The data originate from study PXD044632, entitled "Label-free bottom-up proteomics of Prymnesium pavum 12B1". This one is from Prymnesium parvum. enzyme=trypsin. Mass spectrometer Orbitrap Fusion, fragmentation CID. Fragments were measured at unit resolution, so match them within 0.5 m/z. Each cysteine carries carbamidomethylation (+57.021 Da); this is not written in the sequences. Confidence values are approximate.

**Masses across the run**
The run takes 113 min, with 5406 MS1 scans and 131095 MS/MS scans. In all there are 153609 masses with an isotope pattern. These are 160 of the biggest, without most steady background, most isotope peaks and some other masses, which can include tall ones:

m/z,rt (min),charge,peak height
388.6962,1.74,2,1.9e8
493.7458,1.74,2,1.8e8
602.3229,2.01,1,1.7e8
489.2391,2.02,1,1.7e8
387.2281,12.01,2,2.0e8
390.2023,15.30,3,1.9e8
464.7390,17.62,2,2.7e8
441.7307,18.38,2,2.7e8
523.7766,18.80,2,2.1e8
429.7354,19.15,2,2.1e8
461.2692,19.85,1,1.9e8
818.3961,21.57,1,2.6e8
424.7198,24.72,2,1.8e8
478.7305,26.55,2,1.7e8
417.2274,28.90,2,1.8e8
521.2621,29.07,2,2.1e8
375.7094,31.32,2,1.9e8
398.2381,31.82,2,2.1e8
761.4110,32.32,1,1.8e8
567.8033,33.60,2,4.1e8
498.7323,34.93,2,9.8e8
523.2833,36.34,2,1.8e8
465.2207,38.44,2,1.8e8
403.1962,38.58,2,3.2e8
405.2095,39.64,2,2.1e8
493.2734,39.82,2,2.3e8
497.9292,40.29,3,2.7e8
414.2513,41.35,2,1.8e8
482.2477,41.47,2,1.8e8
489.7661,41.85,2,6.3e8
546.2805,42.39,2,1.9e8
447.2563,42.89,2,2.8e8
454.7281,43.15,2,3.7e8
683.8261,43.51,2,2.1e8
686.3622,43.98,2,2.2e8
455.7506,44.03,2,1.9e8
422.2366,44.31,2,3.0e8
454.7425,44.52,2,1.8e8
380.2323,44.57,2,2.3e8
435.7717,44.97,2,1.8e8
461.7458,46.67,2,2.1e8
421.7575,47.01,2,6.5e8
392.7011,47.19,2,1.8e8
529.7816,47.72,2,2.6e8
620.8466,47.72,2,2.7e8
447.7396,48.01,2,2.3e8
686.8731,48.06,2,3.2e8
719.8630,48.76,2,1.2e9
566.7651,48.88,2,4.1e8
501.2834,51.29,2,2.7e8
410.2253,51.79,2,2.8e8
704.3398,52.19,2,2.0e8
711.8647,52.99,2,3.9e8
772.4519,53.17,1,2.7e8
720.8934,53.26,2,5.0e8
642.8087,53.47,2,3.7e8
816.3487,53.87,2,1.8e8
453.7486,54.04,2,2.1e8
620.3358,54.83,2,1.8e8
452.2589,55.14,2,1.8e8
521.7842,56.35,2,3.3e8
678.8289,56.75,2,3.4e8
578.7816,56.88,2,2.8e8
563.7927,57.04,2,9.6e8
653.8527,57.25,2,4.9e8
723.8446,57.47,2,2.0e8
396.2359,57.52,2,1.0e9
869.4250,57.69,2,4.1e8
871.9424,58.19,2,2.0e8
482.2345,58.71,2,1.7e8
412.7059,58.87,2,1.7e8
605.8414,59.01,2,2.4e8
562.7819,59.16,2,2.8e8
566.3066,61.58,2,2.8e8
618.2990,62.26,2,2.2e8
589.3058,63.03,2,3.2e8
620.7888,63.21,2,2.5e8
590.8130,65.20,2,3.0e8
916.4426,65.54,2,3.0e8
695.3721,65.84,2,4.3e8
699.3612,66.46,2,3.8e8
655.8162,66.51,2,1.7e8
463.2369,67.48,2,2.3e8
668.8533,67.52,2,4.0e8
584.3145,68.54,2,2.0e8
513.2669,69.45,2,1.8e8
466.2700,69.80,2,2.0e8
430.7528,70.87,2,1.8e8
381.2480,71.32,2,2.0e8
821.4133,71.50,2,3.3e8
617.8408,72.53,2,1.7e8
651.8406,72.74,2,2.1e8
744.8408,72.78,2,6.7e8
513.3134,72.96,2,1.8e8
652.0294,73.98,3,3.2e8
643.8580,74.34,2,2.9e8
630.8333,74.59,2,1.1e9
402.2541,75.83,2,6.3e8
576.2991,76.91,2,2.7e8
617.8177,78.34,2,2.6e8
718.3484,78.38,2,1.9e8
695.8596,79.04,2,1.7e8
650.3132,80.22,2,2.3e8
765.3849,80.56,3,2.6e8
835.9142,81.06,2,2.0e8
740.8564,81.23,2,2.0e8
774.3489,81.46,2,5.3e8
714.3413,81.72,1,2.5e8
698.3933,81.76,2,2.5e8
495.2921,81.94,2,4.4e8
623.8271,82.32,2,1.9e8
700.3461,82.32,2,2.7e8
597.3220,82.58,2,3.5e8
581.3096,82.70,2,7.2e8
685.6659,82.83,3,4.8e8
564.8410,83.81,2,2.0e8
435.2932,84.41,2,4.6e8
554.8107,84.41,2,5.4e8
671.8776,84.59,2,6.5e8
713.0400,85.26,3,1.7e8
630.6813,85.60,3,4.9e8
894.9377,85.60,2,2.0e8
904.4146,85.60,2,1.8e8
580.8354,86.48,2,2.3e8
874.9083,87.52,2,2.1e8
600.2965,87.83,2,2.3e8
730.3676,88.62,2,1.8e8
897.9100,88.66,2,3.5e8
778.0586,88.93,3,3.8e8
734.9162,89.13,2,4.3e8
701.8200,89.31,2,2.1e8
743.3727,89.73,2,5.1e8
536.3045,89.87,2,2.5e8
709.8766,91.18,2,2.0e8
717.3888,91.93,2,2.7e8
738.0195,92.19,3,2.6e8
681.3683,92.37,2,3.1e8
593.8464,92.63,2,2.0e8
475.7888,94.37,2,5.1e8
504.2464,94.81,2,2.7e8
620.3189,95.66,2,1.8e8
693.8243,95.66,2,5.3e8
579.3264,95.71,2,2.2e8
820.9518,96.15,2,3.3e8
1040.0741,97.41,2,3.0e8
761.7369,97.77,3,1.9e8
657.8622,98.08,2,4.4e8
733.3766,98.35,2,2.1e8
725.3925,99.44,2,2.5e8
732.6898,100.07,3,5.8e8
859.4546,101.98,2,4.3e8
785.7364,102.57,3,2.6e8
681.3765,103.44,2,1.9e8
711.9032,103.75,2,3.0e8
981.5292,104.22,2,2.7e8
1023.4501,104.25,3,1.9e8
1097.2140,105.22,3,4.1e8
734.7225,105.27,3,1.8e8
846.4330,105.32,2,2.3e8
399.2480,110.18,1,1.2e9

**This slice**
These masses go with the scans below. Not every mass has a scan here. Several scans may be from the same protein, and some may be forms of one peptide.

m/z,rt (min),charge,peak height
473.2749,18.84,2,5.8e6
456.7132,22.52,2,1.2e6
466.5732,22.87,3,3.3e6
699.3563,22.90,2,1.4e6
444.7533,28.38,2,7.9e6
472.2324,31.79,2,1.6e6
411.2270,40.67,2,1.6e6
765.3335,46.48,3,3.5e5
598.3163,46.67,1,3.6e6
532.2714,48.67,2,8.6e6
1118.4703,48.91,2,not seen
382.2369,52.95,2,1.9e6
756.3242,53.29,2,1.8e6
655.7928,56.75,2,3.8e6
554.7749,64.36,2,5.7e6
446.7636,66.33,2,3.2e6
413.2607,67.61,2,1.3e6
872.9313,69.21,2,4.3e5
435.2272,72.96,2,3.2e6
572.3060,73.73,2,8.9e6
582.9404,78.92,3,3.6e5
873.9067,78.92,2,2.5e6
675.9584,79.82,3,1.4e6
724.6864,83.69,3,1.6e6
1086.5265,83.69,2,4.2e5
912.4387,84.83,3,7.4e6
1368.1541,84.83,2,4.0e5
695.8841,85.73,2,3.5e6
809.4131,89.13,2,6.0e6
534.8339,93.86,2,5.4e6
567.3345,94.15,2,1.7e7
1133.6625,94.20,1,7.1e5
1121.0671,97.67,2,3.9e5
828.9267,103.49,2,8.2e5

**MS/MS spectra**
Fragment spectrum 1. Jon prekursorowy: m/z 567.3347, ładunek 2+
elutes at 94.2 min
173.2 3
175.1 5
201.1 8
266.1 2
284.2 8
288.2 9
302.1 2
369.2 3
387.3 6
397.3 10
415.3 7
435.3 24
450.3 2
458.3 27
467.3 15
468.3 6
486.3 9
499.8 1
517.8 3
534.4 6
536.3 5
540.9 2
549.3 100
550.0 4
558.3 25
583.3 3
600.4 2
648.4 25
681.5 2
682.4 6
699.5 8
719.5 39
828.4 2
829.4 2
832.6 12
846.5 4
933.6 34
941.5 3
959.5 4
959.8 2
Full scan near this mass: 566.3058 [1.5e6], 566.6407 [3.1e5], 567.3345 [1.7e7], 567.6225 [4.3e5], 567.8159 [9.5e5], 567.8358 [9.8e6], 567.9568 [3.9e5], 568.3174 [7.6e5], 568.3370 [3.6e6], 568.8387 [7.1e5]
Potential peptides:
#1 VTTLANVFLR [0.99]
Source protein: Small nuclear ribonucleoprotein Sm D3 (AB1Y20_007072, A0AB34J2L5)
Fragment matches: 175.1 y1; 288.2 y2; 435.3 y3; 534.4 y4; 648.4 y5; 719.5 y6; 832.6 y7; 933.6 y8; 467.3 y8^2+; 517.8 y9^2+; 201.1 b2; 415.3 b4; 486.3 b5; 600.4 b6; 699.5 b7; 846.5 b8; 959.5 b9; 284.2 b3-18; 397.3 b4-18; 583.3 b6-17; 681.5 b7-18; 682.4 b7-17; 829.4 b8-17; 941.5 b9-18; 173.2 a2; 387.3 a4; 458.3 a5 or y8-18^2+; 558.3 parent-18^2+

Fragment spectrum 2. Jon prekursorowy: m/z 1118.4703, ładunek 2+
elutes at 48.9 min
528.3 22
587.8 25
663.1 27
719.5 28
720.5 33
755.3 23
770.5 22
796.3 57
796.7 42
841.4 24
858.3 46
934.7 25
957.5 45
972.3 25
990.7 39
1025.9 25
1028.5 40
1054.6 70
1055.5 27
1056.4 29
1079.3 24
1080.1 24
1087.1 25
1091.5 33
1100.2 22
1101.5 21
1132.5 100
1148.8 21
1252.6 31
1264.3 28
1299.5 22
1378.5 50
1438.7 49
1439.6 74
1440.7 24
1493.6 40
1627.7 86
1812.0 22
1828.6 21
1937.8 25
Potential peptides:
#1 GKLDEAEDNMNCHLSNCTK [0.90]
Source protein: Small nuclear ribonucleoprotein Sm D3 (AB1Y20_007072, A0AB34J2L5)
Fragment matches: 1378.5 y11; 1493.6 y12; 1937.8 y16; 1025.9 y17^2+; 858.3 b8; 972.3 b9; 1627.7 b14; 1828.6 b16; 841.4 b8-17 or y7-18

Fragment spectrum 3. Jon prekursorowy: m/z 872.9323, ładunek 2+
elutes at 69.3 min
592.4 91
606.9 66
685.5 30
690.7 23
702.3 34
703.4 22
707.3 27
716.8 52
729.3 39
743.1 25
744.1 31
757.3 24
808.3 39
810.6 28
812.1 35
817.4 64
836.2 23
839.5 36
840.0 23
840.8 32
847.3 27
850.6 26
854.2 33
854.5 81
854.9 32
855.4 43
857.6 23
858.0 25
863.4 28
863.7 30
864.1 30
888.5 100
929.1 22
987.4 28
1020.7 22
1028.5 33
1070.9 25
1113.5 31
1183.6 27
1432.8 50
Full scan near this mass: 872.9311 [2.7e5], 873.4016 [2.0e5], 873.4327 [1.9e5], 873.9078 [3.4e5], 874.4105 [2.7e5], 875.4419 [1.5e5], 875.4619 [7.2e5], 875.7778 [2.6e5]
Potential peptides:
#1 IQDVCAAVAGQGITEGR [0.90]
Source protein: Replication protein A C-terminal domain-containing protein (AB1Y20_019355, A0AB34JUT8)
Fragment matches: 817.4 y8; 888.5 y9; 987.4 y10; 857.6 b8; 1113.5 b11; 864.1 parent-18^2+

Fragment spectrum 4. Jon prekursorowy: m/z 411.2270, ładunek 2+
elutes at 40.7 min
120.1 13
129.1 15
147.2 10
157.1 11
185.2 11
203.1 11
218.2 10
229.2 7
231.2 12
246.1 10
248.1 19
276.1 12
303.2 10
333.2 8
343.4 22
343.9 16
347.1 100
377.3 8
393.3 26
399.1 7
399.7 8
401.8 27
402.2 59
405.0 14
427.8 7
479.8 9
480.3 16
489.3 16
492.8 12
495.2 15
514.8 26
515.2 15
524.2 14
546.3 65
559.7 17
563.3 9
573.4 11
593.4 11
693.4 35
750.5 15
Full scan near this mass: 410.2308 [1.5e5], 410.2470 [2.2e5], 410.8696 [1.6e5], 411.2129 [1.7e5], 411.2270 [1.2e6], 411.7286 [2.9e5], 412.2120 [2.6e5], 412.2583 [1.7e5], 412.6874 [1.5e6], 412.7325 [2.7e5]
Potential peptides:
#1 AGFGSIAAK [0.99]
Source protein: Ribosomal RNA-processing protein 8 (AB1Y20_008389, A0AB34IR33)
Fragment matches: 147.2 y1; 218.2 y2; 489.3 y5; 546.3 y6; 693.4 y7; 347.1 y7^2+; 750.5 y8; 129.1 b2; 276.1 b3; 333.2 b4; 515.2 b6-18; 248.1 a3; 120.1 F immonium

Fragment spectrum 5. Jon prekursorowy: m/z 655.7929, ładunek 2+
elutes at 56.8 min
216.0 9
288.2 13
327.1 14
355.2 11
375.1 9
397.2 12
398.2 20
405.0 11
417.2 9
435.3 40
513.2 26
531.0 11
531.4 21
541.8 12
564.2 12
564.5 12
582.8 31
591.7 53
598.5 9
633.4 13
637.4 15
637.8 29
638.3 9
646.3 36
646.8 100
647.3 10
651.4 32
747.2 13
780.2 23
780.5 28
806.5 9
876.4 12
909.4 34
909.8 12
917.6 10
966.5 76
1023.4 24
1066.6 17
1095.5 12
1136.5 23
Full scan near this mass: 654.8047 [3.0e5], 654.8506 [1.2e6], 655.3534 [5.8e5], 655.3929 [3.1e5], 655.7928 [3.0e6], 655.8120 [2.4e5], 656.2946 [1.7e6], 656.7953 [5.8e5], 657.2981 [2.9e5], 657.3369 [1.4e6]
Potential peptides:
#1 GASEGEESEFLR [0.99]
Source protein: Ubiquitin-like domain-containing protein (AB1Y20_019679, A0AB34JWK9)
Fragment matches: 288.2 y2; 435.3 y3; 564.2 y4; 651.4 y5; 909.4 y7; 966.5 y8; 1095.5 y9; 591.7 y10^2+; 216.0 b3; 747.2 b8; 876.4 b9; 1023.4 b10; 1136.5 b11; 417.2 y3-18; 633.4 y5-18; 582.8 y10-18^2+; 327.1 b4-18; 513.2 b6-18; 646.8 parent-18^2+

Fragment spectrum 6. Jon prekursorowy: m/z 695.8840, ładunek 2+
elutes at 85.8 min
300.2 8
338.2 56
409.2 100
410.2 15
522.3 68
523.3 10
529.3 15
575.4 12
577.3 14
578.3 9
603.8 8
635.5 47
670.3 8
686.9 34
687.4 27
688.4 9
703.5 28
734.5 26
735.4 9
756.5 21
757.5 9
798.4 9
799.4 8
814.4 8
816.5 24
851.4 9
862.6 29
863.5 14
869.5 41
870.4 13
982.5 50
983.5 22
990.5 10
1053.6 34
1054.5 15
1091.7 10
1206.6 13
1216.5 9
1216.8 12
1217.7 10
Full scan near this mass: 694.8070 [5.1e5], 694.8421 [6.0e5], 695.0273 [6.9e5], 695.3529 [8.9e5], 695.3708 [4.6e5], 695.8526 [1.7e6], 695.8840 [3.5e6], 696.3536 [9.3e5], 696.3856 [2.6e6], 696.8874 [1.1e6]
Potential peptides:
#1 ALDTQQVLLAYR [0.99]
Source protein: PX domain-containing protein (AB1Y20_005822, A0AB34J425)
Fragment matches: 338.2 y2; 409.2 y3; 522.3 y4; 635.5 y5; 734.5 y6; 862.6 y7; 990.5 y8; 1091.7 y9; 1206.6 y10; 603.8 y10^2+; 300.2 b3; 529.3 b5; 756.5 b7; 869.5 b8; 982.5 b9; 1053.6 b10; 1216.8 b11; 851.4 b8-18; 686.9 parent-18^2+; 410.2 y3 isotope; 523.3 y4 isotope; 735.4 y6 isotope; 757.5 b7 isotope; 863.5 y7 isotope; 870.4 b8 isotope; 983.5 b9 isotope; 1054.5 b10 isotope; 1217.7 b11 isotope

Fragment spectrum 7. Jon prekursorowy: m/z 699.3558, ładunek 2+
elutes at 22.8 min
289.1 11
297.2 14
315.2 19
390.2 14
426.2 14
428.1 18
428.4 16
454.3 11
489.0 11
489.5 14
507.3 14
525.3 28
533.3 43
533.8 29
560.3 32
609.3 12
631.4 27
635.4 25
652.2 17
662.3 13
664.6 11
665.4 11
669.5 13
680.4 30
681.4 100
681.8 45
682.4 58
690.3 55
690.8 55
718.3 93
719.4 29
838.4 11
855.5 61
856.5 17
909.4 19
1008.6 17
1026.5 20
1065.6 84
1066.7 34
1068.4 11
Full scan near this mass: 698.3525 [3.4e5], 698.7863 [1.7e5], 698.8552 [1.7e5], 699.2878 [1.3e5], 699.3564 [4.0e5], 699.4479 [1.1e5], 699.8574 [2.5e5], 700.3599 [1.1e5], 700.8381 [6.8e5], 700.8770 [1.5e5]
Potential peptides:
#1 SGSTPLHSAAVTNR [0.99]
Source protein: Uncharacterized protein (AB1Y20_003340, A0AB34JDD2)
Fragment matches: 289.1 y2; 390.2 y3; 560.3 y5; 631.4 y6; 718.3 y7; 855.5 y8; 428.1 y8^2+; 1065.6 y10; 533.3 y10^2+; 680.4 b7; 838.4 b9; 909.4 b10; 1008.6 b11; 315.2 b4-18; 525.3 b6-18; 662.3 b7-18; 690.3 parent-18^2+; 719.4 y7 isotope; 856.5 y8 isotope; 1066.7 y10 isotope

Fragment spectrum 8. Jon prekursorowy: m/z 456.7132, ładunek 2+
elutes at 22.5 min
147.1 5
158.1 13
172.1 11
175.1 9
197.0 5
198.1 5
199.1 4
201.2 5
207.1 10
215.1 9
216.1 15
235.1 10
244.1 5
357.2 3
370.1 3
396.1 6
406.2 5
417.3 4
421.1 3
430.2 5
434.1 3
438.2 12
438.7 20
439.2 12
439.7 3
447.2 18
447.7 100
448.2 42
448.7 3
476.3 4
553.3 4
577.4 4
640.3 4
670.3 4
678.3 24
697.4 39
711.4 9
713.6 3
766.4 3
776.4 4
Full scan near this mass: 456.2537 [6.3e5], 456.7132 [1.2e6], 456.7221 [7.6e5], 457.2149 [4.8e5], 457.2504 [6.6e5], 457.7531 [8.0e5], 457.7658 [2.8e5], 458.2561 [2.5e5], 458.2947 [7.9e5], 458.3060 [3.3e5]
Potential peptides:
#1 TNGSFMQK [0.99]
Source protein: PX domain-containing protein (AB1Y20_005822, A0AB34J425)
Fragment matches: 147.1 y1; 406.2 y3; 553.3 y4; 640.3 y5; 697.4 y6; 216.1 b2; 766.4 b7; 198.1 b2-18; 447.7 parent-18^2+

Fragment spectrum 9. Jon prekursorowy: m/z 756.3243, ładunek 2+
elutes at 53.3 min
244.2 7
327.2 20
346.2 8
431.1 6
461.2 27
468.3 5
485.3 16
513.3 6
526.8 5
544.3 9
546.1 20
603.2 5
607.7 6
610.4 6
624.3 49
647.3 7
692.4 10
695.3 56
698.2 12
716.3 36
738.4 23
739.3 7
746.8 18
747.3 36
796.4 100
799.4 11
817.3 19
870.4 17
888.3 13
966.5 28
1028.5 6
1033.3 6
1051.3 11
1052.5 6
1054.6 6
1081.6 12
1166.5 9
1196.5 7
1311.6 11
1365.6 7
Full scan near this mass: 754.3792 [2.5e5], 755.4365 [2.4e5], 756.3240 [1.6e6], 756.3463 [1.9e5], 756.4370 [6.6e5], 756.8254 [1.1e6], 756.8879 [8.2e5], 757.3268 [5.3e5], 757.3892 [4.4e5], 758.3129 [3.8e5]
Potential peptides:
#1 AEDDDGLTAYDQAK [0.99]
Source protein: Uncharacterized protein (AB1Y20_003340, A0AB34JDD2)
Fragment matches: 346.2 y3; 461.2 y4; 624.3 y5; 695.3 y6; 796.4 y7; 966.5 y9; 1081.6 y10; 1196.5 y11; 1311.6 y12; 431.1 b4; 546.1 b5; 603.2 b6; 716.3 b7; 817.3 b8; 888.3 b9; 1051.3 b10; 1166.5 b11; 1365.6 b13; 647.3 y12-18^2+; 698.2 b7-18; 799.4 b8-18; 870.4 b9-18; 1033.3 b10-18; 747.3 parent-18^2+; 1052.5 b10 isotope

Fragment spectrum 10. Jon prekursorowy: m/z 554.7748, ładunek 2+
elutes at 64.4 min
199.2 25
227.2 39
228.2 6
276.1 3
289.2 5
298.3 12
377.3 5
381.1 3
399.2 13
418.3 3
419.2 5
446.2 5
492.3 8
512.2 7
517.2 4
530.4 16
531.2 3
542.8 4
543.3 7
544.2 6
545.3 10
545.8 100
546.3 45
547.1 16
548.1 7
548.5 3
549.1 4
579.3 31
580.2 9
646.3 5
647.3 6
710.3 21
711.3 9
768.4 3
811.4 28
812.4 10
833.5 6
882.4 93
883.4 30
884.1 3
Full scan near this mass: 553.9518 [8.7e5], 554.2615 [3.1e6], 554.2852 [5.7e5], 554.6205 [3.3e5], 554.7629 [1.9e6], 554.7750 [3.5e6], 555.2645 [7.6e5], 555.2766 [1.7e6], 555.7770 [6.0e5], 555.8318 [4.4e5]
Potential peptides:
#1 LLATMSDMAR [0.99]
Source protein: Ubiquitin-like domain-containing protein (AB1Y20_019679, A0AB34JWK9)
Fragment matches: 377.3 y3; 492.3 y4; 579.3 y5; 710.3 y6; 811.4 y7; 882.4 y8; 227.2 b2; 298.3 b3; 399.2 b4; 530.4 b5; 512.2 b5-18; 199.2 a2; 545.8 parent-18^2+; 531.2 b5 isotope; 580.2 y5 isotope; 711.3 y6 isotope; 812.4 y7 isotope; 883.4 y8 isotope

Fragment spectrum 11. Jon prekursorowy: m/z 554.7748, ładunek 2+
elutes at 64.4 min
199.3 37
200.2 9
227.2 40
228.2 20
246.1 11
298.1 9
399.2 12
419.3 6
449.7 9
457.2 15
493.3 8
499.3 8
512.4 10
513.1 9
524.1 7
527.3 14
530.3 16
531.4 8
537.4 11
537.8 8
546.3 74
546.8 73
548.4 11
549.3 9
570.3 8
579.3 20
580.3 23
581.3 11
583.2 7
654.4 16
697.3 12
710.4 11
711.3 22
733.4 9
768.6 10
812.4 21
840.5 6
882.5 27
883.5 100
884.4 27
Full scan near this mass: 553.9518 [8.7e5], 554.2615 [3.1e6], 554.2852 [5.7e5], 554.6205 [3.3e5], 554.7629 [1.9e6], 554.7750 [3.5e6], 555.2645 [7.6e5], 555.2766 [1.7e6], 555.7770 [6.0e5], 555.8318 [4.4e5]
Same precursor as scan 10 and at about the same time. Recurring here: scan 10's b2, b3, b4, b5, y5, y6 and y8.
Potential peptides:
#1 LLATMSDMAR [0.99]
Source protein: Ubiquitin-like domain-containing protein (AB1Y20_019679, A0AB34JWK9)
Fragment matches: 246.1 y2; 579.3 y5; 710.4 y6; 882.5 y8; 227.2 b2; 298.1 b3; 399.2 b4; 530.3 b5; 512.4 b5-18; 199.3 a2; 531.4 b5 isotope

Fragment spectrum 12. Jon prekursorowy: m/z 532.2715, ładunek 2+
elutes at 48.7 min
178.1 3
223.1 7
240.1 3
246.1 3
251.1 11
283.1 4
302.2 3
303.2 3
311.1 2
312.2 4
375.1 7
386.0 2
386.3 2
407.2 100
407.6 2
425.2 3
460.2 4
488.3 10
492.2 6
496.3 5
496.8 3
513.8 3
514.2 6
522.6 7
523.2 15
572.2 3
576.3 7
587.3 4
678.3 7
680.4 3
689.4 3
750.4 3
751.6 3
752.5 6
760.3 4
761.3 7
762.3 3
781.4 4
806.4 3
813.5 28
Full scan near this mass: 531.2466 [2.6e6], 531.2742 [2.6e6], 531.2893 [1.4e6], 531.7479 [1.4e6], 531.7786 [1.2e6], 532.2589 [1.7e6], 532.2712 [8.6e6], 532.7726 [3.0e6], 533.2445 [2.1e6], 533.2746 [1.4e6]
Potential peptides:
#1 YSPEVIEAR [0.99]
Source protein: PX domain-containing protein (AB1Y20_005822, A0AB34J425)
Fragment matches: 246.1 y2; 488.3 y4; 587.3 y5; 813.5 y7; 407.2 y7^2+; 251.1 b2; 576.3 b5; 689.4 b6; 223.1 a2; 523.2 parent-18^2+

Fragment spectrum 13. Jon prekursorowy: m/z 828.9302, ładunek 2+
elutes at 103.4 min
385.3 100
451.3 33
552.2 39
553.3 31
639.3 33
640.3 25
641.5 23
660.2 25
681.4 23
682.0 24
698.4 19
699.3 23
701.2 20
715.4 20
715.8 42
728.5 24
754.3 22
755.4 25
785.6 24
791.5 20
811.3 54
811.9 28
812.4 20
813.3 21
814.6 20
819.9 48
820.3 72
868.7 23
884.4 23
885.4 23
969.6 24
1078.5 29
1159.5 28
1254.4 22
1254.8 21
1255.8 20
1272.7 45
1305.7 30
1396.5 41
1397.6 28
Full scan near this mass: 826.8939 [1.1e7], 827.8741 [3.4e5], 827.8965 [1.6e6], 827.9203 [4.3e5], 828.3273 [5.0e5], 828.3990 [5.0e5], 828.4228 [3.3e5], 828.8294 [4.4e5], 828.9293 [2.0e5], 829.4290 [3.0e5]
Potential peptides:
#1 MDALEQQLETIPLR [0.90]
Source protein: RING-type domain-containing protein (AB1Y20_014116, A0AB34IHI1)
Fragment matches: 385.3 y3; 728.5 y6; 969.6 y8; 1159.5 b10; 1272.7 b11; 820.3 parent-18^2+

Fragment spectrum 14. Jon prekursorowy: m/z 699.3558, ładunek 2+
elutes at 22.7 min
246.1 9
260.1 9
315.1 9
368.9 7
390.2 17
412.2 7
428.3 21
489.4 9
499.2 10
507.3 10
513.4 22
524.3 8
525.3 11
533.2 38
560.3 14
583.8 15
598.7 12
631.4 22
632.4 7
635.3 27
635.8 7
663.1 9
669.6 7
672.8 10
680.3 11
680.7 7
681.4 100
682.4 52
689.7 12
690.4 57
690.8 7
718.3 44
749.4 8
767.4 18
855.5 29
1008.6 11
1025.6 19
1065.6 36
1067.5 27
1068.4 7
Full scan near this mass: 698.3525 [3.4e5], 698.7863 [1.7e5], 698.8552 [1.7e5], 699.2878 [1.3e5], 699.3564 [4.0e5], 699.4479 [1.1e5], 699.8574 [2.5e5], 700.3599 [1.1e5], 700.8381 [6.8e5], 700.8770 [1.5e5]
Same precursor as scan 7 and at about the same time. The peaks in common include that scan's y3, y5, y6, y7, y8, y8^2+, y10 and y10^2+.
Potential peptides:
#1 SGSTPLHSAAVTNR [0.99]
Source protein: Uncharacterized protein (AB1Y20_003340, A0AB34JDD2)
Fragment matches: 390.2 y3; 489.4 y4; 560.3 y5; 631.4 y6; 718.3 y7; 855.5 y8; 428.3 y8^2+; 1065.6 y10; 533.2 y10^2+; 583.8 y11^2+; 680.3 b7; 767.4 b8; 1008.6 b11; 524.3 y10-18^2+; 315.1 b4-18; 412.2 b5-18; 525.3 b6-18; 749.4 b8-18; 690.4 parent-18^2+; 632.4 y6 isotope

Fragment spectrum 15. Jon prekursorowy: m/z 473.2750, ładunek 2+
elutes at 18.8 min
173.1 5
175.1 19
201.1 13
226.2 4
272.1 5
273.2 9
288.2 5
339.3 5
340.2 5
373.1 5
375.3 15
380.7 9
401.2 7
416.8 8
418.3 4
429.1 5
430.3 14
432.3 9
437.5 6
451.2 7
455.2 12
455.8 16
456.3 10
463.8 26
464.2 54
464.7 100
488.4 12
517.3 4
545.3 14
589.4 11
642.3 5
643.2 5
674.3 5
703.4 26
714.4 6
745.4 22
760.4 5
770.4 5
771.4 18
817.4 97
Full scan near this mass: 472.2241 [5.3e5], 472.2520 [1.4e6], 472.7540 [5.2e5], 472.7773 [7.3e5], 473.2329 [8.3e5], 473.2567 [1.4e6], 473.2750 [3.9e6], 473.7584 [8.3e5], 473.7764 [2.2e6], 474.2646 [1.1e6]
Potential peptides:
#1 KNNTLSLR [0.99]
Source protein: Ribosomal protein L15 (AB1Y20_006110, A0AB34J379)
Fragment matches: 175.1 y1; 288.2 y2; 375.3 y3; 488.4 y4; 589.4 y5; 703.4 y6; 817.4 y7; 771.4 b7; 226.2 b2-17; 339.3 b3-18; 430.3 a4; 464.7 parent-18^2+

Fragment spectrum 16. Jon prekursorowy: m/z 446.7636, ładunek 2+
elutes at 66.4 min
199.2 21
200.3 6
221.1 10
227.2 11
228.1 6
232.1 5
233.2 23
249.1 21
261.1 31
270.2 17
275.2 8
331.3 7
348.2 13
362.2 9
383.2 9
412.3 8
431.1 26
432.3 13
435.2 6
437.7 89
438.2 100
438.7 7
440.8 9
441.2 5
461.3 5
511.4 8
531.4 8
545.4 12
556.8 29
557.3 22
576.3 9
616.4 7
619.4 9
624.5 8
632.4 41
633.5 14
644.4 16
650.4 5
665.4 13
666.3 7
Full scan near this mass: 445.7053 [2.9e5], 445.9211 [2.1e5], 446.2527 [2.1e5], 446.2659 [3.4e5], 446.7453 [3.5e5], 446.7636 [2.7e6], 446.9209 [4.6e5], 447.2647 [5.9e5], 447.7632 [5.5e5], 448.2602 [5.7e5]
Potential peptides:
#1 LFTVTVGR [0.99]
Source protein: PX domain-containing protein (AB1Y20_005822, A0AB34J425)
Fragment matches: 232.1 y2; 331.3 y3; 531.4 y5; 632.4 y6; 261.1 b2; 362.2 b3; 461.3 b4; 233.2 a2; 438.2 parent-18^2+; 633.5 y6 isotope

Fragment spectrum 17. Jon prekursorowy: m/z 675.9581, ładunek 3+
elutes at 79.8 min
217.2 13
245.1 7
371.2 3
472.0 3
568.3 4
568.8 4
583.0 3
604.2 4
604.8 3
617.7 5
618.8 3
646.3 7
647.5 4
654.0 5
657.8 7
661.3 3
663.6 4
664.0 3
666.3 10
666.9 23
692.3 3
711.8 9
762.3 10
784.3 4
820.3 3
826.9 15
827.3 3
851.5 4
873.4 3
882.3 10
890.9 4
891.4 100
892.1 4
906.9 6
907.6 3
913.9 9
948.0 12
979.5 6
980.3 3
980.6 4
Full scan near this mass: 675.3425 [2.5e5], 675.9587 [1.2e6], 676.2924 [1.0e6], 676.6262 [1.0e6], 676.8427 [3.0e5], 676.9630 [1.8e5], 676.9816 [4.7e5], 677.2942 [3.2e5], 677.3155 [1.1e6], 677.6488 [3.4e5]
Potential peptides:
#1 MIEETMAQDVYDMHGQK [0.90]
Source protein: PX domain-containing protein (AB1Y20_005822, A0AB34J425)
Fragment matches: 646.3 y11^2+; 711.8 y12^2+; 762.3 y13^2+; 826.9 y14^2+; 891.4 y15^2+; 948.0 y16^2+; 245.1 b2; 604.2 b5; 882.3 y15-18^2+; 217.2 a2

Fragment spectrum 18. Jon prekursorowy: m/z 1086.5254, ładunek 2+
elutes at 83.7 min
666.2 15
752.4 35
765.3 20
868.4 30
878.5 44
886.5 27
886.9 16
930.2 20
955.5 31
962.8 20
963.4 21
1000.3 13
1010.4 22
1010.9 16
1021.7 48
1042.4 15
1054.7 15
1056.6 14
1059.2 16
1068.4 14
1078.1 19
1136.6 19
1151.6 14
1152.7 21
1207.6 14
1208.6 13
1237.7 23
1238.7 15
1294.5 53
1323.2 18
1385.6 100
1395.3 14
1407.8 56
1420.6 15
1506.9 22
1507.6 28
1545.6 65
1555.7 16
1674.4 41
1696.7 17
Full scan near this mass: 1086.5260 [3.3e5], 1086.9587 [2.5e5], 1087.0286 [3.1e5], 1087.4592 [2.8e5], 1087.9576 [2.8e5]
Potential peptides:
#1 LSAEHQVLSADGVIFEGDER [0.99]
Source protein: Ubiquitin-like domain-containing protein (AB1Y20_019679, A0AB34JWK9)
Fragment matches: 752.4 y6; 1021.7 y9; 1136.6 y10; 1207.6 y11; 1294.5 y12; 1407.8 y13; 1506.9 y14; 886.5 y16^2+; 666.2 b6; 765.3 b7; 878.5 b8; 1151.6 b11; 1420.6 b14; 1696.7 b16

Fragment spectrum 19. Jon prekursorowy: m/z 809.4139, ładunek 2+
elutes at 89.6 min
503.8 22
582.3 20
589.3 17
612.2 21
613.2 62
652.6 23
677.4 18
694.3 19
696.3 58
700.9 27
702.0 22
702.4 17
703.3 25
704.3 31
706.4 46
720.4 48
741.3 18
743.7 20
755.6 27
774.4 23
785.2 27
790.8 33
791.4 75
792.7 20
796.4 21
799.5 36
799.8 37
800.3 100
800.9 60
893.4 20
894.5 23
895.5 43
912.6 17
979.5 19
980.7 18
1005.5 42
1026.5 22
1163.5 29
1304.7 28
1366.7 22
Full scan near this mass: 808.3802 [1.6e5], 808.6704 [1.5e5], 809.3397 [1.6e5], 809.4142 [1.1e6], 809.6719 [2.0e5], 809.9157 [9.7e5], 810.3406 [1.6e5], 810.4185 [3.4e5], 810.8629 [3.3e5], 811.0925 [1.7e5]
Potential peptides:
#1 LILDHNIADYMTAK [0.99]
Source protein: MPN domain-containing protein (AB1Y20_013004, A0AB34IJZ9)
Fragment matches: 613.2 y5; 799.5 y7; 1026.5 y9; 1163.5 y10; 582.3 y10^2+; 696.3 y12^2+; 706.4 b6; 1005.5 b9; 700.9 b12^2+; 894.5 y8-18; 800.3 parent-18^2+

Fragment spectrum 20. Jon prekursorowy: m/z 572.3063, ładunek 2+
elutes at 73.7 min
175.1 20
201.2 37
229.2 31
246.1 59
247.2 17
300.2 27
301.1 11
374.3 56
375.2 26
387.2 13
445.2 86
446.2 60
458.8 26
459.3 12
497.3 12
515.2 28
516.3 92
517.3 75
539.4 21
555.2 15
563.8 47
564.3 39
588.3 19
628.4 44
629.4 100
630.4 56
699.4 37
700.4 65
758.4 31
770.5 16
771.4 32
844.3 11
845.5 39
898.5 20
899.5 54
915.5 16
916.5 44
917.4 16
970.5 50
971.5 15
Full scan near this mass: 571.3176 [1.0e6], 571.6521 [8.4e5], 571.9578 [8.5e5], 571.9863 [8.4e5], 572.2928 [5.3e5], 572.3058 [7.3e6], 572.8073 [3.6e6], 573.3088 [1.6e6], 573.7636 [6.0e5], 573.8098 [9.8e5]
Potential peptides:
#1 DIASQIAAQAR [0.99]
Source protein: DNA/RNA-binding protein Alba-like domain-containing protein (AB1Y20_020236, A0AB34JXC9)
Fragment matches: 175.1 y1; 246.1 y2; 374.3 y3; 445.2 y4; 516.3 y5; 629.4 y6; 915.5 y9; 229.2 b2; 300.2 b3; 387.2 b4; 515.2 b5; 628.4 b6; 699.4 b7; 770.5 b8; 898.5 b9; 497.3 b5-18; 201.2 a2; 564.3 parent-17^2+

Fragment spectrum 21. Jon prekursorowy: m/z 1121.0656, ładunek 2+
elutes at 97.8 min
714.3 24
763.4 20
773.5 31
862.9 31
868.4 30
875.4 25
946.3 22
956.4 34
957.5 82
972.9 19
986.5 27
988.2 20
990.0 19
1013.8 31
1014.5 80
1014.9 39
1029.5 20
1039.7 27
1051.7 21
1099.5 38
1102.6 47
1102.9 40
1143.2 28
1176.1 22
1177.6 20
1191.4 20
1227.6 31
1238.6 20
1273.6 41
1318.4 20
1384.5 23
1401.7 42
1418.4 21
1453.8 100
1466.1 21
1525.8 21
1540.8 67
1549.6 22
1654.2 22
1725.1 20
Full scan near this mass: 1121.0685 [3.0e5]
Potential peptides:
#1 AAVDCPILQCVGPSSINQAIK [0.90]
Source protein: DNA/RNA-binding protein Alba-like domain-containing protein (AB1Y20_020236, A0AB34JXC9)
Fragment matches: 773.5 y7; 957.5 y9; 1014.5 y10; 1273.6 y12; 1401.7 y13; 1725.1 y16; 862.9 y16^2+; 1227.6 b11

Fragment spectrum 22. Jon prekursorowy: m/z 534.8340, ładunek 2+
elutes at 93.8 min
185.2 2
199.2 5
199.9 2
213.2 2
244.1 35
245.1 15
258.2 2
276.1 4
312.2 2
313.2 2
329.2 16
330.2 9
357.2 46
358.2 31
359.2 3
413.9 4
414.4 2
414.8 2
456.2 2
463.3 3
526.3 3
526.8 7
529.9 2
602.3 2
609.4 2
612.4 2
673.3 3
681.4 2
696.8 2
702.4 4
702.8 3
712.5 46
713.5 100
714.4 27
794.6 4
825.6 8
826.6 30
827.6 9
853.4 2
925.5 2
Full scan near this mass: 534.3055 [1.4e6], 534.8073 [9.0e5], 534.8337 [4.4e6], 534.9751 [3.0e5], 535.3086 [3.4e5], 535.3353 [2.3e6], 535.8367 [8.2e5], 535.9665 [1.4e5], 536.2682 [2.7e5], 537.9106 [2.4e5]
Potential peptides:
#1 SGVIPLLLEK [0.90]
Source protein: Uncharacterized protein (AB1Y20_003340, A0AB34JDD2)
Fragment matches: 276.1 y2; 712.5 y6; 825.6 y7; 244.1 b3; 357.2 b4; 329.2 a4

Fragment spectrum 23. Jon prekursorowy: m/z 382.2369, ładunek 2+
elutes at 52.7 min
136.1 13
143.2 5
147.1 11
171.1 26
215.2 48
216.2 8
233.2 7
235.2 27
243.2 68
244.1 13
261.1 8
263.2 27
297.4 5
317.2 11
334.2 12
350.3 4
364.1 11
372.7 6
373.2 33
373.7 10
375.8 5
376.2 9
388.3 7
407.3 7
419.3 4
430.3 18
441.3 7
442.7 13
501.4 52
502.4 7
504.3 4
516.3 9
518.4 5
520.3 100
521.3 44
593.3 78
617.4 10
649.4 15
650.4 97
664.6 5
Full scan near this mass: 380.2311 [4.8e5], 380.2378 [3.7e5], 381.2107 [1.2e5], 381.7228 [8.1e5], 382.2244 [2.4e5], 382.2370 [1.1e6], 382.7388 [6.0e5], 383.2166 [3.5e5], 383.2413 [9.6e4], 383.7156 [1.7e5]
Potential peptides:
#1 VYLGALK [0.80]
Source protein: MPN domain-containing protein (AB1Y20_013004, A0AB34IJZ9), if the peptide is right
Fragment matches: 147.1 y1; 388.3 y4; 501.4 y5; 263.2 b2; 376.2 b3; 504.3 b5; 617.4 b6; 243.2 y2-17; 235.2 a2; 373.2 parent-18^2+; 136.1 Y immonium; 502.4 y5 isotope

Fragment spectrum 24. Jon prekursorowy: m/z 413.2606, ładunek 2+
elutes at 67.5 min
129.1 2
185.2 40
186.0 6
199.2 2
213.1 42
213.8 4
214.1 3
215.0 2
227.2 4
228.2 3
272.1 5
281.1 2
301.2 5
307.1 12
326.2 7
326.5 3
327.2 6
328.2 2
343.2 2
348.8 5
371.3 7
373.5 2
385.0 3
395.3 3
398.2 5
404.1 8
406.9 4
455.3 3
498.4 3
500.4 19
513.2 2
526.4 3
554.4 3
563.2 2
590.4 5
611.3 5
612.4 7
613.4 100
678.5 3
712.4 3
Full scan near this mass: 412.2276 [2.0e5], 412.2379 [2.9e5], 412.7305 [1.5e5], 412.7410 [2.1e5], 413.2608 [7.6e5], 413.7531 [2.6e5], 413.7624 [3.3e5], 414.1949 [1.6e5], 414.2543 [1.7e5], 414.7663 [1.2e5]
Potential peptides:
#1 VLLEVPR [0.95]
Source protein: Mannosyltransferase (AB1Y20_001321, A0AB34KC79)
Fragment matches: 272.1 y2; 371.3 y3; 500.4 y4; 613.4 y5; 307.1 y5^2+; 213.1 b2; 326.2 b3; 455.3 b4; 554.4 b5; 185.2 a2

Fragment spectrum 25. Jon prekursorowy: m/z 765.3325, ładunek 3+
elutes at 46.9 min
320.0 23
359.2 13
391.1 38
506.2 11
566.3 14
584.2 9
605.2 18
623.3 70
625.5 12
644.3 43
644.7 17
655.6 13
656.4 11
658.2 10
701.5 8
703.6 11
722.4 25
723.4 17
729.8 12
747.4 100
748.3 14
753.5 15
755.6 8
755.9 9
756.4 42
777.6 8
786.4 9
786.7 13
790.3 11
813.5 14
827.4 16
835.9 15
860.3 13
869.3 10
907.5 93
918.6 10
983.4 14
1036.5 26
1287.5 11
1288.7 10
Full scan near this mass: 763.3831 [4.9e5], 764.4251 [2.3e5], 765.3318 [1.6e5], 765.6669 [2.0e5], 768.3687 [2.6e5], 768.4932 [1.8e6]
Potential peptides:
#1 YLTEHPDPNNENM[+15.9949]VGYNNR at M+1 [0.90]
Source protein: MPN domain-containing protein (AB1Y20_013004, A0AB34IJZ9)
Fragment matches: 566.3 y4; 623.3 y5; 722.4 y6; 869.3 y7; 983.4 y8; 644.3 b5; 786.7 b13^2+; 835.9 b14^2+

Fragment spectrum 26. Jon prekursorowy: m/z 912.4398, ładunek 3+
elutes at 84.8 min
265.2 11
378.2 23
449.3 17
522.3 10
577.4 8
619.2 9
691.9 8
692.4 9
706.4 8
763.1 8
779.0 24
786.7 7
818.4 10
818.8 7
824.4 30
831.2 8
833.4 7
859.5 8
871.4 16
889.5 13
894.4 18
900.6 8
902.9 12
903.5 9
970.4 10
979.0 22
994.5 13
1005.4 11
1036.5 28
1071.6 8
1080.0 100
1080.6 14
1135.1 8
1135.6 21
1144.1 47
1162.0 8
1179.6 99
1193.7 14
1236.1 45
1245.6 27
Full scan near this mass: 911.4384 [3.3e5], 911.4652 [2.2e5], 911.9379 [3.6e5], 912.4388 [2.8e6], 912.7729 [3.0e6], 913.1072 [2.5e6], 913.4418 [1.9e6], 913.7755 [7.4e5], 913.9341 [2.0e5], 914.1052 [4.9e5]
Potential peptides:
#1 TYLAQSDQSGQSSHPDLTLSPEFVK [0.99]
Source protein: DNA/RNA-binding protein Alba-like domain-containing protein (AB1Y20_020236, A0AB34JXC9)
Fragment matches: 522.3 y4; 619.2 y5; 706.4 y6; 691.9 y12^2+; 779.0 y14^2+; 871.4 y16^2+; 979.0 y18^2+; 1036.5 y19^2+; 1080.0 y20^2+; 1144.1 y21^2+; 763.1 y21^3+; 786.7 y22^3+; 1236.1 y23^2+; 265.2 b2; 378.2 b3; 449.3 b4; 577.4 b5; 994.5 b9; 903.5 y8-17; 1135.1 y21-18^2+; 1179.6 y22^2+ or b11; 1245.6 b23^2+ or y11

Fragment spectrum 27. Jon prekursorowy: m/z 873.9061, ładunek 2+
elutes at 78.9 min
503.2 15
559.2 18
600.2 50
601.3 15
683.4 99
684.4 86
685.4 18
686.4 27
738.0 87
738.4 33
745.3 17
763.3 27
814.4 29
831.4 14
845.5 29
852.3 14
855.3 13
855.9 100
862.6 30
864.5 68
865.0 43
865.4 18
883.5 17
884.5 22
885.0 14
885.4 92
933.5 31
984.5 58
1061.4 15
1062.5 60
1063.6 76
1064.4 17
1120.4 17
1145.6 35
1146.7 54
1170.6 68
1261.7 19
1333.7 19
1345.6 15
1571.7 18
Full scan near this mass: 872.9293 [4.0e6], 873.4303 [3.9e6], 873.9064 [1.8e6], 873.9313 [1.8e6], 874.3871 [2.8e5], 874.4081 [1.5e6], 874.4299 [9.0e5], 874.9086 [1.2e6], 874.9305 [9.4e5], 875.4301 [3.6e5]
Potential peptides:
#1 VLNSYWVAQDNM[+15.9949]YK [0.90]
Source protein: Ribosomal protein L15 (AB1Y20_006110, A0AB34J379)
Fragment matches: 686.4 y5; 814.4 y6; 885.4 y7; 984.5 y8; 1170.6 y9; 1333.7 y10; 763.3 b6; 862.6 b7; 933.5 b8; 559.2 b5-18; 745.3 b6-18; 845.5 b7-17; 864.5 parent-18^2+

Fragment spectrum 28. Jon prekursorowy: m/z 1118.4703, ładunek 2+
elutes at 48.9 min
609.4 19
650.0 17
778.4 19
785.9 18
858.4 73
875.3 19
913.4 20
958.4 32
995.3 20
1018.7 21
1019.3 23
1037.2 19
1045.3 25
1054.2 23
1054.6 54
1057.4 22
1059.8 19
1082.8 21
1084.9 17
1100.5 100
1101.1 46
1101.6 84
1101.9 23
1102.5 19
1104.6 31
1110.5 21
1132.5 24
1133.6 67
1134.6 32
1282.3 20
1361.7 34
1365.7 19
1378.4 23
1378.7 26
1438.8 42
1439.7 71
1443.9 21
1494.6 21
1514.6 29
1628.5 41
Potential peptides:
#1 GKLDEAEDNMNCHLSNCTK [0.90]
Source protein: Small nuclear ribonucleoprotein Sm D3 (AB1Y20_007072, A0AB34J2L5)
Fragment matches: 609.4 y5; 1019.3 y8; 1133.6 y9; 1378.7 y11; 858.4 b8; 1514.6 b13; 1134.6 y9 isotope

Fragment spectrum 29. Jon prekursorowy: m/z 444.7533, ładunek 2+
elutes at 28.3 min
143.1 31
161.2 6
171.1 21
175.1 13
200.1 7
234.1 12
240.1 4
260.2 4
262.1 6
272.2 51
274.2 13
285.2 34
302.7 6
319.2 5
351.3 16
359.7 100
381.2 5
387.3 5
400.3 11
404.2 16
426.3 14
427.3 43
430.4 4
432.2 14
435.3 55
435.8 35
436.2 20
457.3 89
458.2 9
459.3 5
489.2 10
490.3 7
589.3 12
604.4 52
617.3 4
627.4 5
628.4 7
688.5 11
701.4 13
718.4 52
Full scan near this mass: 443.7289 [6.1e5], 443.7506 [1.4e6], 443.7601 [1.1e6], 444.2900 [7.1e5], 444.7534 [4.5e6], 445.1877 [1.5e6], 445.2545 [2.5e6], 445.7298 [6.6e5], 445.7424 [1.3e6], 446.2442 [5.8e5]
Potential peptides:
#1 GINFGKPR [0.99]
Source protein: Ribosomal protein L15 (AB1Y20_006110, A0AB34J379)
Fragment matches: 175.1 y1; 272.2 y2; 400.3 y3; 457.3 y4; 604.4 y5; 302.7 y5^2+; 718.4 y6; 359.7 y6^2+; 171.1 b2; 285.2 b3; 432.2 b4; 489.2 b5; 617.3 b6; 701.4 y6-17; 143.1 a2; 404.2 a4; 435.3 parent-18^2+; 458.2 y4 isotope

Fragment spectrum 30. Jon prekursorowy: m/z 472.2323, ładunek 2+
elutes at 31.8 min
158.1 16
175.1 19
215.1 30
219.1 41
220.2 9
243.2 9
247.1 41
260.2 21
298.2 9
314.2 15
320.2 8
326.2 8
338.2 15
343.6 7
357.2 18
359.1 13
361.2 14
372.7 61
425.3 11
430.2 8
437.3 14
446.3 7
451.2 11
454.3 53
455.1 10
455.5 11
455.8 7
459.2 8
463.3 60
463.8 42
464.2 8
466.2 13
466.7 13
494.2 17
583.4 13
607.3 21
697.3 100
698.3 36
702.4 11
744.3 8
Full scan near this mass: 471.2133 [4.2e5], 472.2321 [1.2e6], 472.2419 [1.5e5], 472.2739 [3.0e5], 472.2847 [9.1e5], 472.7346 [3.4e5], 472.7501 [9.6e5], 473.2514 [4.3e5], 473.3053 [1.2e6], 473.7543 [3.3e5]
Potential peptides:
#1 FVNGTSYR [0.99]
Source protein: MPN domain-containing protein (AB1Y20_013004, A0AB34IJZ9)
Fragment matches: 175.1 y1; 338.2 y2; 425.3 y3; 583.4 y5; 697.3 y6; 247.1 b2; 361.2 b3; 158.1 y1-17; 320.2 y2-18; 219.1 a2; 463.3 parent-18^2+; 698.3 y6 isotope

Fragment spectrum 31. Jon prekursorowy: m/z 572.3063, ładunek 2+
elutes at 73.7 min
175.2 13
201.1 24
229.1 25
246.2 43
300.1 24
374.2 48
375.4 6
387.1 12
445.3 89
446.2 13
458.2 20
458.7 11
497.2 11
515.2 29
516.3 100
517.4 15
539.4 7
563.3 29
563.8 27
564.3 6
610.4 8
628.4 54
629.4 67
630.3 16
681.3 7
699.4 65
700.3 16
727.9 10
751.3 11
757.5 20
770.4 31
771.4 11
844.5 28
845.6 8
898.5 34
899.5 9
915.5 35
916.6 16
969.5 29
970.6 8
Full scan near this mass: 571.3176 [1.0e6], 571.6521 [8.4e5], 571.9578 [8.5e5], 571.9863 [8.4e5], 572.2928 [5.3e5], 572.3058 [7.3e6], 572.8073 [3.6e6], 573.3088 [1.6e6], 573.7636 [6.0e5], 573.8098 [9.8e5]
Same precursor as scan 20 and at about the same time. The peaks in common include that scan's b9, y1, y2, y3, y4, y5, y6 and y9.
Potential peptides:
#1 DIASQIAAQAR [0.99]
Source protein: DNA/RNA-binding protein Alba-like domain-containing protein (AB1Y20_020236, A0AB34JXC9)
Fragment matches: 175.2 y1; 246.2 y2; 374.2 y3; 445.3 y4; 516.3 y5; 629.4 y6; 757.5 y7; 844.5 y8; 915.5 y9; 458.2 y9^2+; 229.1 b2; 300.1 b3; 387.1 b4; 515.2 b5; 628.4 b6; 699.4 b7; 770.4 b8; 898.5 b9; 969.5 b10; 497.2 b5-18; 610.4 b6-18; 681.3 b7-18; 201.1 a2; 563.3 parent-18^2+; 375.4 y3 isotope; 446.2 y4 isotope; 517.4 y5 isotope; 630.3 y6 isotope; 700.3 b7 isotope; 771.4 b8 isotope; 845.6 y8 isotope; 899.5 b9 isotope; 916.6 y9 isotope; 970.6 b10 isotope

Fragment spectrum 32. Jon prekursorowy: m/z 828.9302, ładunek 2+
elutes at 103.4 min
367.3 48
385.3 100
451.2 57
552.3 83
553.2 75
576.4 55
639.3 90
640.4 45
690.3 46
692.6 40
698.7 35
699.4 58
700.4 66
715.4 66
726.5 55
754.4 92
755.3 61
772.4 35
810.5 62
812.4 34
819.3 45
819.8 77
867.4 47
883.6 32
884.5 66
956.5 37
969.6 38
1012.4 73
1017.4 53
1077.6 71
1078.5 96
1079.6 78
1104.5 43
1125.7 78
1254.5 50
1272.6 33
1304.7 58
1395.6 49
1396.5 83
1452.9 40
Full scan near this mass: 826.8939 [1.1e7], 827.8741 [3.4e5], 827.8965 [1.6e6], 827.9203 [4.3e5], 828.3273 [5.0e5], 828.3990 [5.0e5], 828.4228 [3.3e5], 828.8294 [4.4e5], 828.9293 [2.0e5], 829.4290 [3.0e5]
The same precursor as scan 13 and at about the same time. Shared peaks include that scan's b11, y3 and y8.
Potential peptides:
#1 MDALEQQLETIPLR [0.60]
Source protein: RING-type domain-containing protein (AB1Y20_014116, A0AB34IHI1), if the peptide is right
Fragment matches: 385.3 y3; 969.6 y8; 1272.6 b11; 367.3 y3-18; 819.8 parent-18^2+

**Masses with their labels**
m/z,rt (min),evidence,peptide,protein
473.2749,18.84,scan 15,KNNTLSLR,Ribosomal protein L15 (A0AB34J379)
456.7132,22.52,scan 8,TNGSFMQK,PX domain-containing protein (A0AB34J425)
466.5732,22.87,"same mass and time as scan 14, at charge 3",SGSTPLHSAAVTNR,Uncharacterized protein (A0AB34JDD2)
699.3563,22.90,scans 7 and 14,SGSTPLHSAAVTNR,Uncharacterized protein (A0AB34JDD2)
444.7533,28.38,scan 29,GINFGKPR,Ribosomal protein L15 (A0AB34J379)
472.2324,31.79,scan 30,FVNGTSYR,MPN domain-containing protein (A0AB34IJZ9)
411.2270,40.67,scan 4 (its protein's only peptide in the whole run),AGFGSIAAK,Ribosomal RNA-processing protein 8 (A0AB34IR33) (rests on one peptide)
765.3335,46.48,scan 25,YLTEHPDPNNENM[+15.9949]VGYNNR at M+1,MPN domain-containing protein (A0AB34IJZ9)
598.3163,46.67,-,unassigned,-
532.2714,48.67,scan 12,YSPEVIEAR,PX domain-containing protein (A0AB34J425)
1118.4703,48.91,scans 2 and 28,GKLDEAEDNMNCHLSNCTK,Small nuclear ribonucleoprotein Sm D3 (A0AB34J2L5)
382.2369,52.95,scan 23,VYLGALK (uncertain),"MPN domain-containing protein (A0AB34IJZ9), if the peptide is right"
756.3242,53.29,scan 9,AEDDDGLTAYDQAK,Uncharacterized protein (A0AB34JDD2)
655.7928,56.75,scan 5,GASEGEESEFLR,Ubiquitin-like domain-containing protein (A0AB34JWK9)
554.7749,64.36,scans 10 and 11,LLATMSDMAR,Ubiquitin-like domain-containing protein (A0AB34JWK9)
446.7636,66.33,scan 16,LFTVTVGR,PX domain-containing protein (A0AB34J425)
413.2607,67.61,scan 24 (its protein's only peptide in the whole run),VLLEVPR,Mannosyltransferase (A0AB34KC79) (rests on one peptide)
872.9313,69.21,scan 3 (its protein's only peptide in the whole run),IQDVCAAVAGQGITEGR,Replication protein A C-terminal domain-containing protein (A0AB34JUT8) (rests on one peptide)
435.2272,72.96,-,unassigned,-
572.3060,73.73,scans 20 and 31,DIASQIAAQAR,DNA/RNA-binding protein Alba-like domain-containing protein (A0AB34JXC9)
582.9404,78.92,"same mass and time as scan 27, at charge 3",VLNSYWVAQDNM[+15.9949]YK,Ribosomal protein L15 (A0AB34J379)
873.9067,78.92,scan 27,VLNSYWVAQDNM[+15.9949]YK,Ribosomal protein L15 (A0AB34J379)
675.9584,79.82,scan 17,MIEETMAQDVYDMHGQK,PX domain-containing protein (A0AB34J425)
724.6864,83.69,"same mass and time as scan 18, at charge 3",LSAEHQVLSADGVIFEGDER,Ubiquitin-like domain-containing protein (A0AB34JWK9)
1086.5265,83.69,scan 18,LSAEHQVLSADGVIFEGDER,Ubiquitin-like domain-containing protein (A0AB34JWK9)
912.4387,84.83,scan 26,TYLAQSDQSGQSSHPDLTLSPEFVK,DNA/RNA-binding protein Alba-like domain-containing protein (A0AB34JXC9)
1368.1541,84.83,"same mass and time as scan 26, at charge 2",TYLAQSDQSGQSSHPDLTLSPEFVK,DNA/RNA-binding protein Alba-like domain-containing protein (A0AB34JXC9)
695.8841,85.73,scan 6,ALDTQQVLLAYR,PX domain-containing protein (A0AB34J425)
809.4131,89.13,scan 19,LILDHNIADYMTAK,MPN domain-containing protein (A0AB34IJZ9)
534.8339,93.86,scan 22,SGVIPLLLEK,Uncharacterized protein (A0AB34JDD2)
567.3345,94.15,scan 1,VTTLANVFLR,Small nuclear ribonucleoprotein Sm D3 (A0AB34J2L5)
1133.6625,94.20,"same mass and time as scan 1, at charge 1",VTTLANVFLR,Small nuclear ribonucleoprotein Sm D3 (A0AB34J2L5)
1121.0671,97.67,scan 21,AAVDCPILQCVGPSSINQAIK,DNA/RNA-binding protein Alba-like domain-containing protein (A0AB34JXC9)
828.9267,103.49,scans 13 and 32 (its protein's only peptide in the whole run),MDALEQQLETIPLR,RING-type domain-containing protein (A0AB34IHI1) (rests on one peptide)

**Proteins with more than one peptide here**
- Scans 1, 2 and 28: 2 peptides of Small nuclear ribonucleoprotein Sm D3 (AB1Y20_007072, A0AB34J2L5). These scans cover residues 32-50 and 57-66 of its 136 residues.
- Scans 5, 10, 11 and 18: 3 peptides of Ubiquitin-like domain-containing protein (AB1Y20_019679, A0AB34JWK9). These scans cover residues 82-111 and 120-131 of its 300 residues.
- Scans 6, 8, 12, 16 and 17: 5 peptides of PX domain-containing protein (AB1Y20_005822, A0AB34J425). These scans cover residues 90-98, 660-671, 787-794, 856-872 and 907-914 of its 992 residues.
- Scans 7, 9, 14 and 22: 3 peptides of Uncharacterized protein (AB1Y20_003340, A0AB34JDD2). These scans cover residues 107-130 and 136-149 of its 190 residues.
- Scans 15, 27 and 29: 3 peptides of Ribosomal protein L15 (AB1Y20_006110, A0AB34J379). These scans cover residues 78-85, 115-128 and 194-201 of its 204 residues.
- Scans 19, 25 and 30: 3 peptides of MPN domain-containing protein (AB1Y20_013004, A0AB34IJZ9). These scans cover residues 333-340, 1118-1131 and 1232-1250 of its 2454 residues. Scan 23 may belong here too.
- Scans 20, 21, 26 and 31: 3 peptides of DNA/RNA-binding protein Alba-like domain-containing protein (AB1Y20_020236, A0AB34JXC9). These scans cover residues 81-112 and 119-143 of its 266 residues.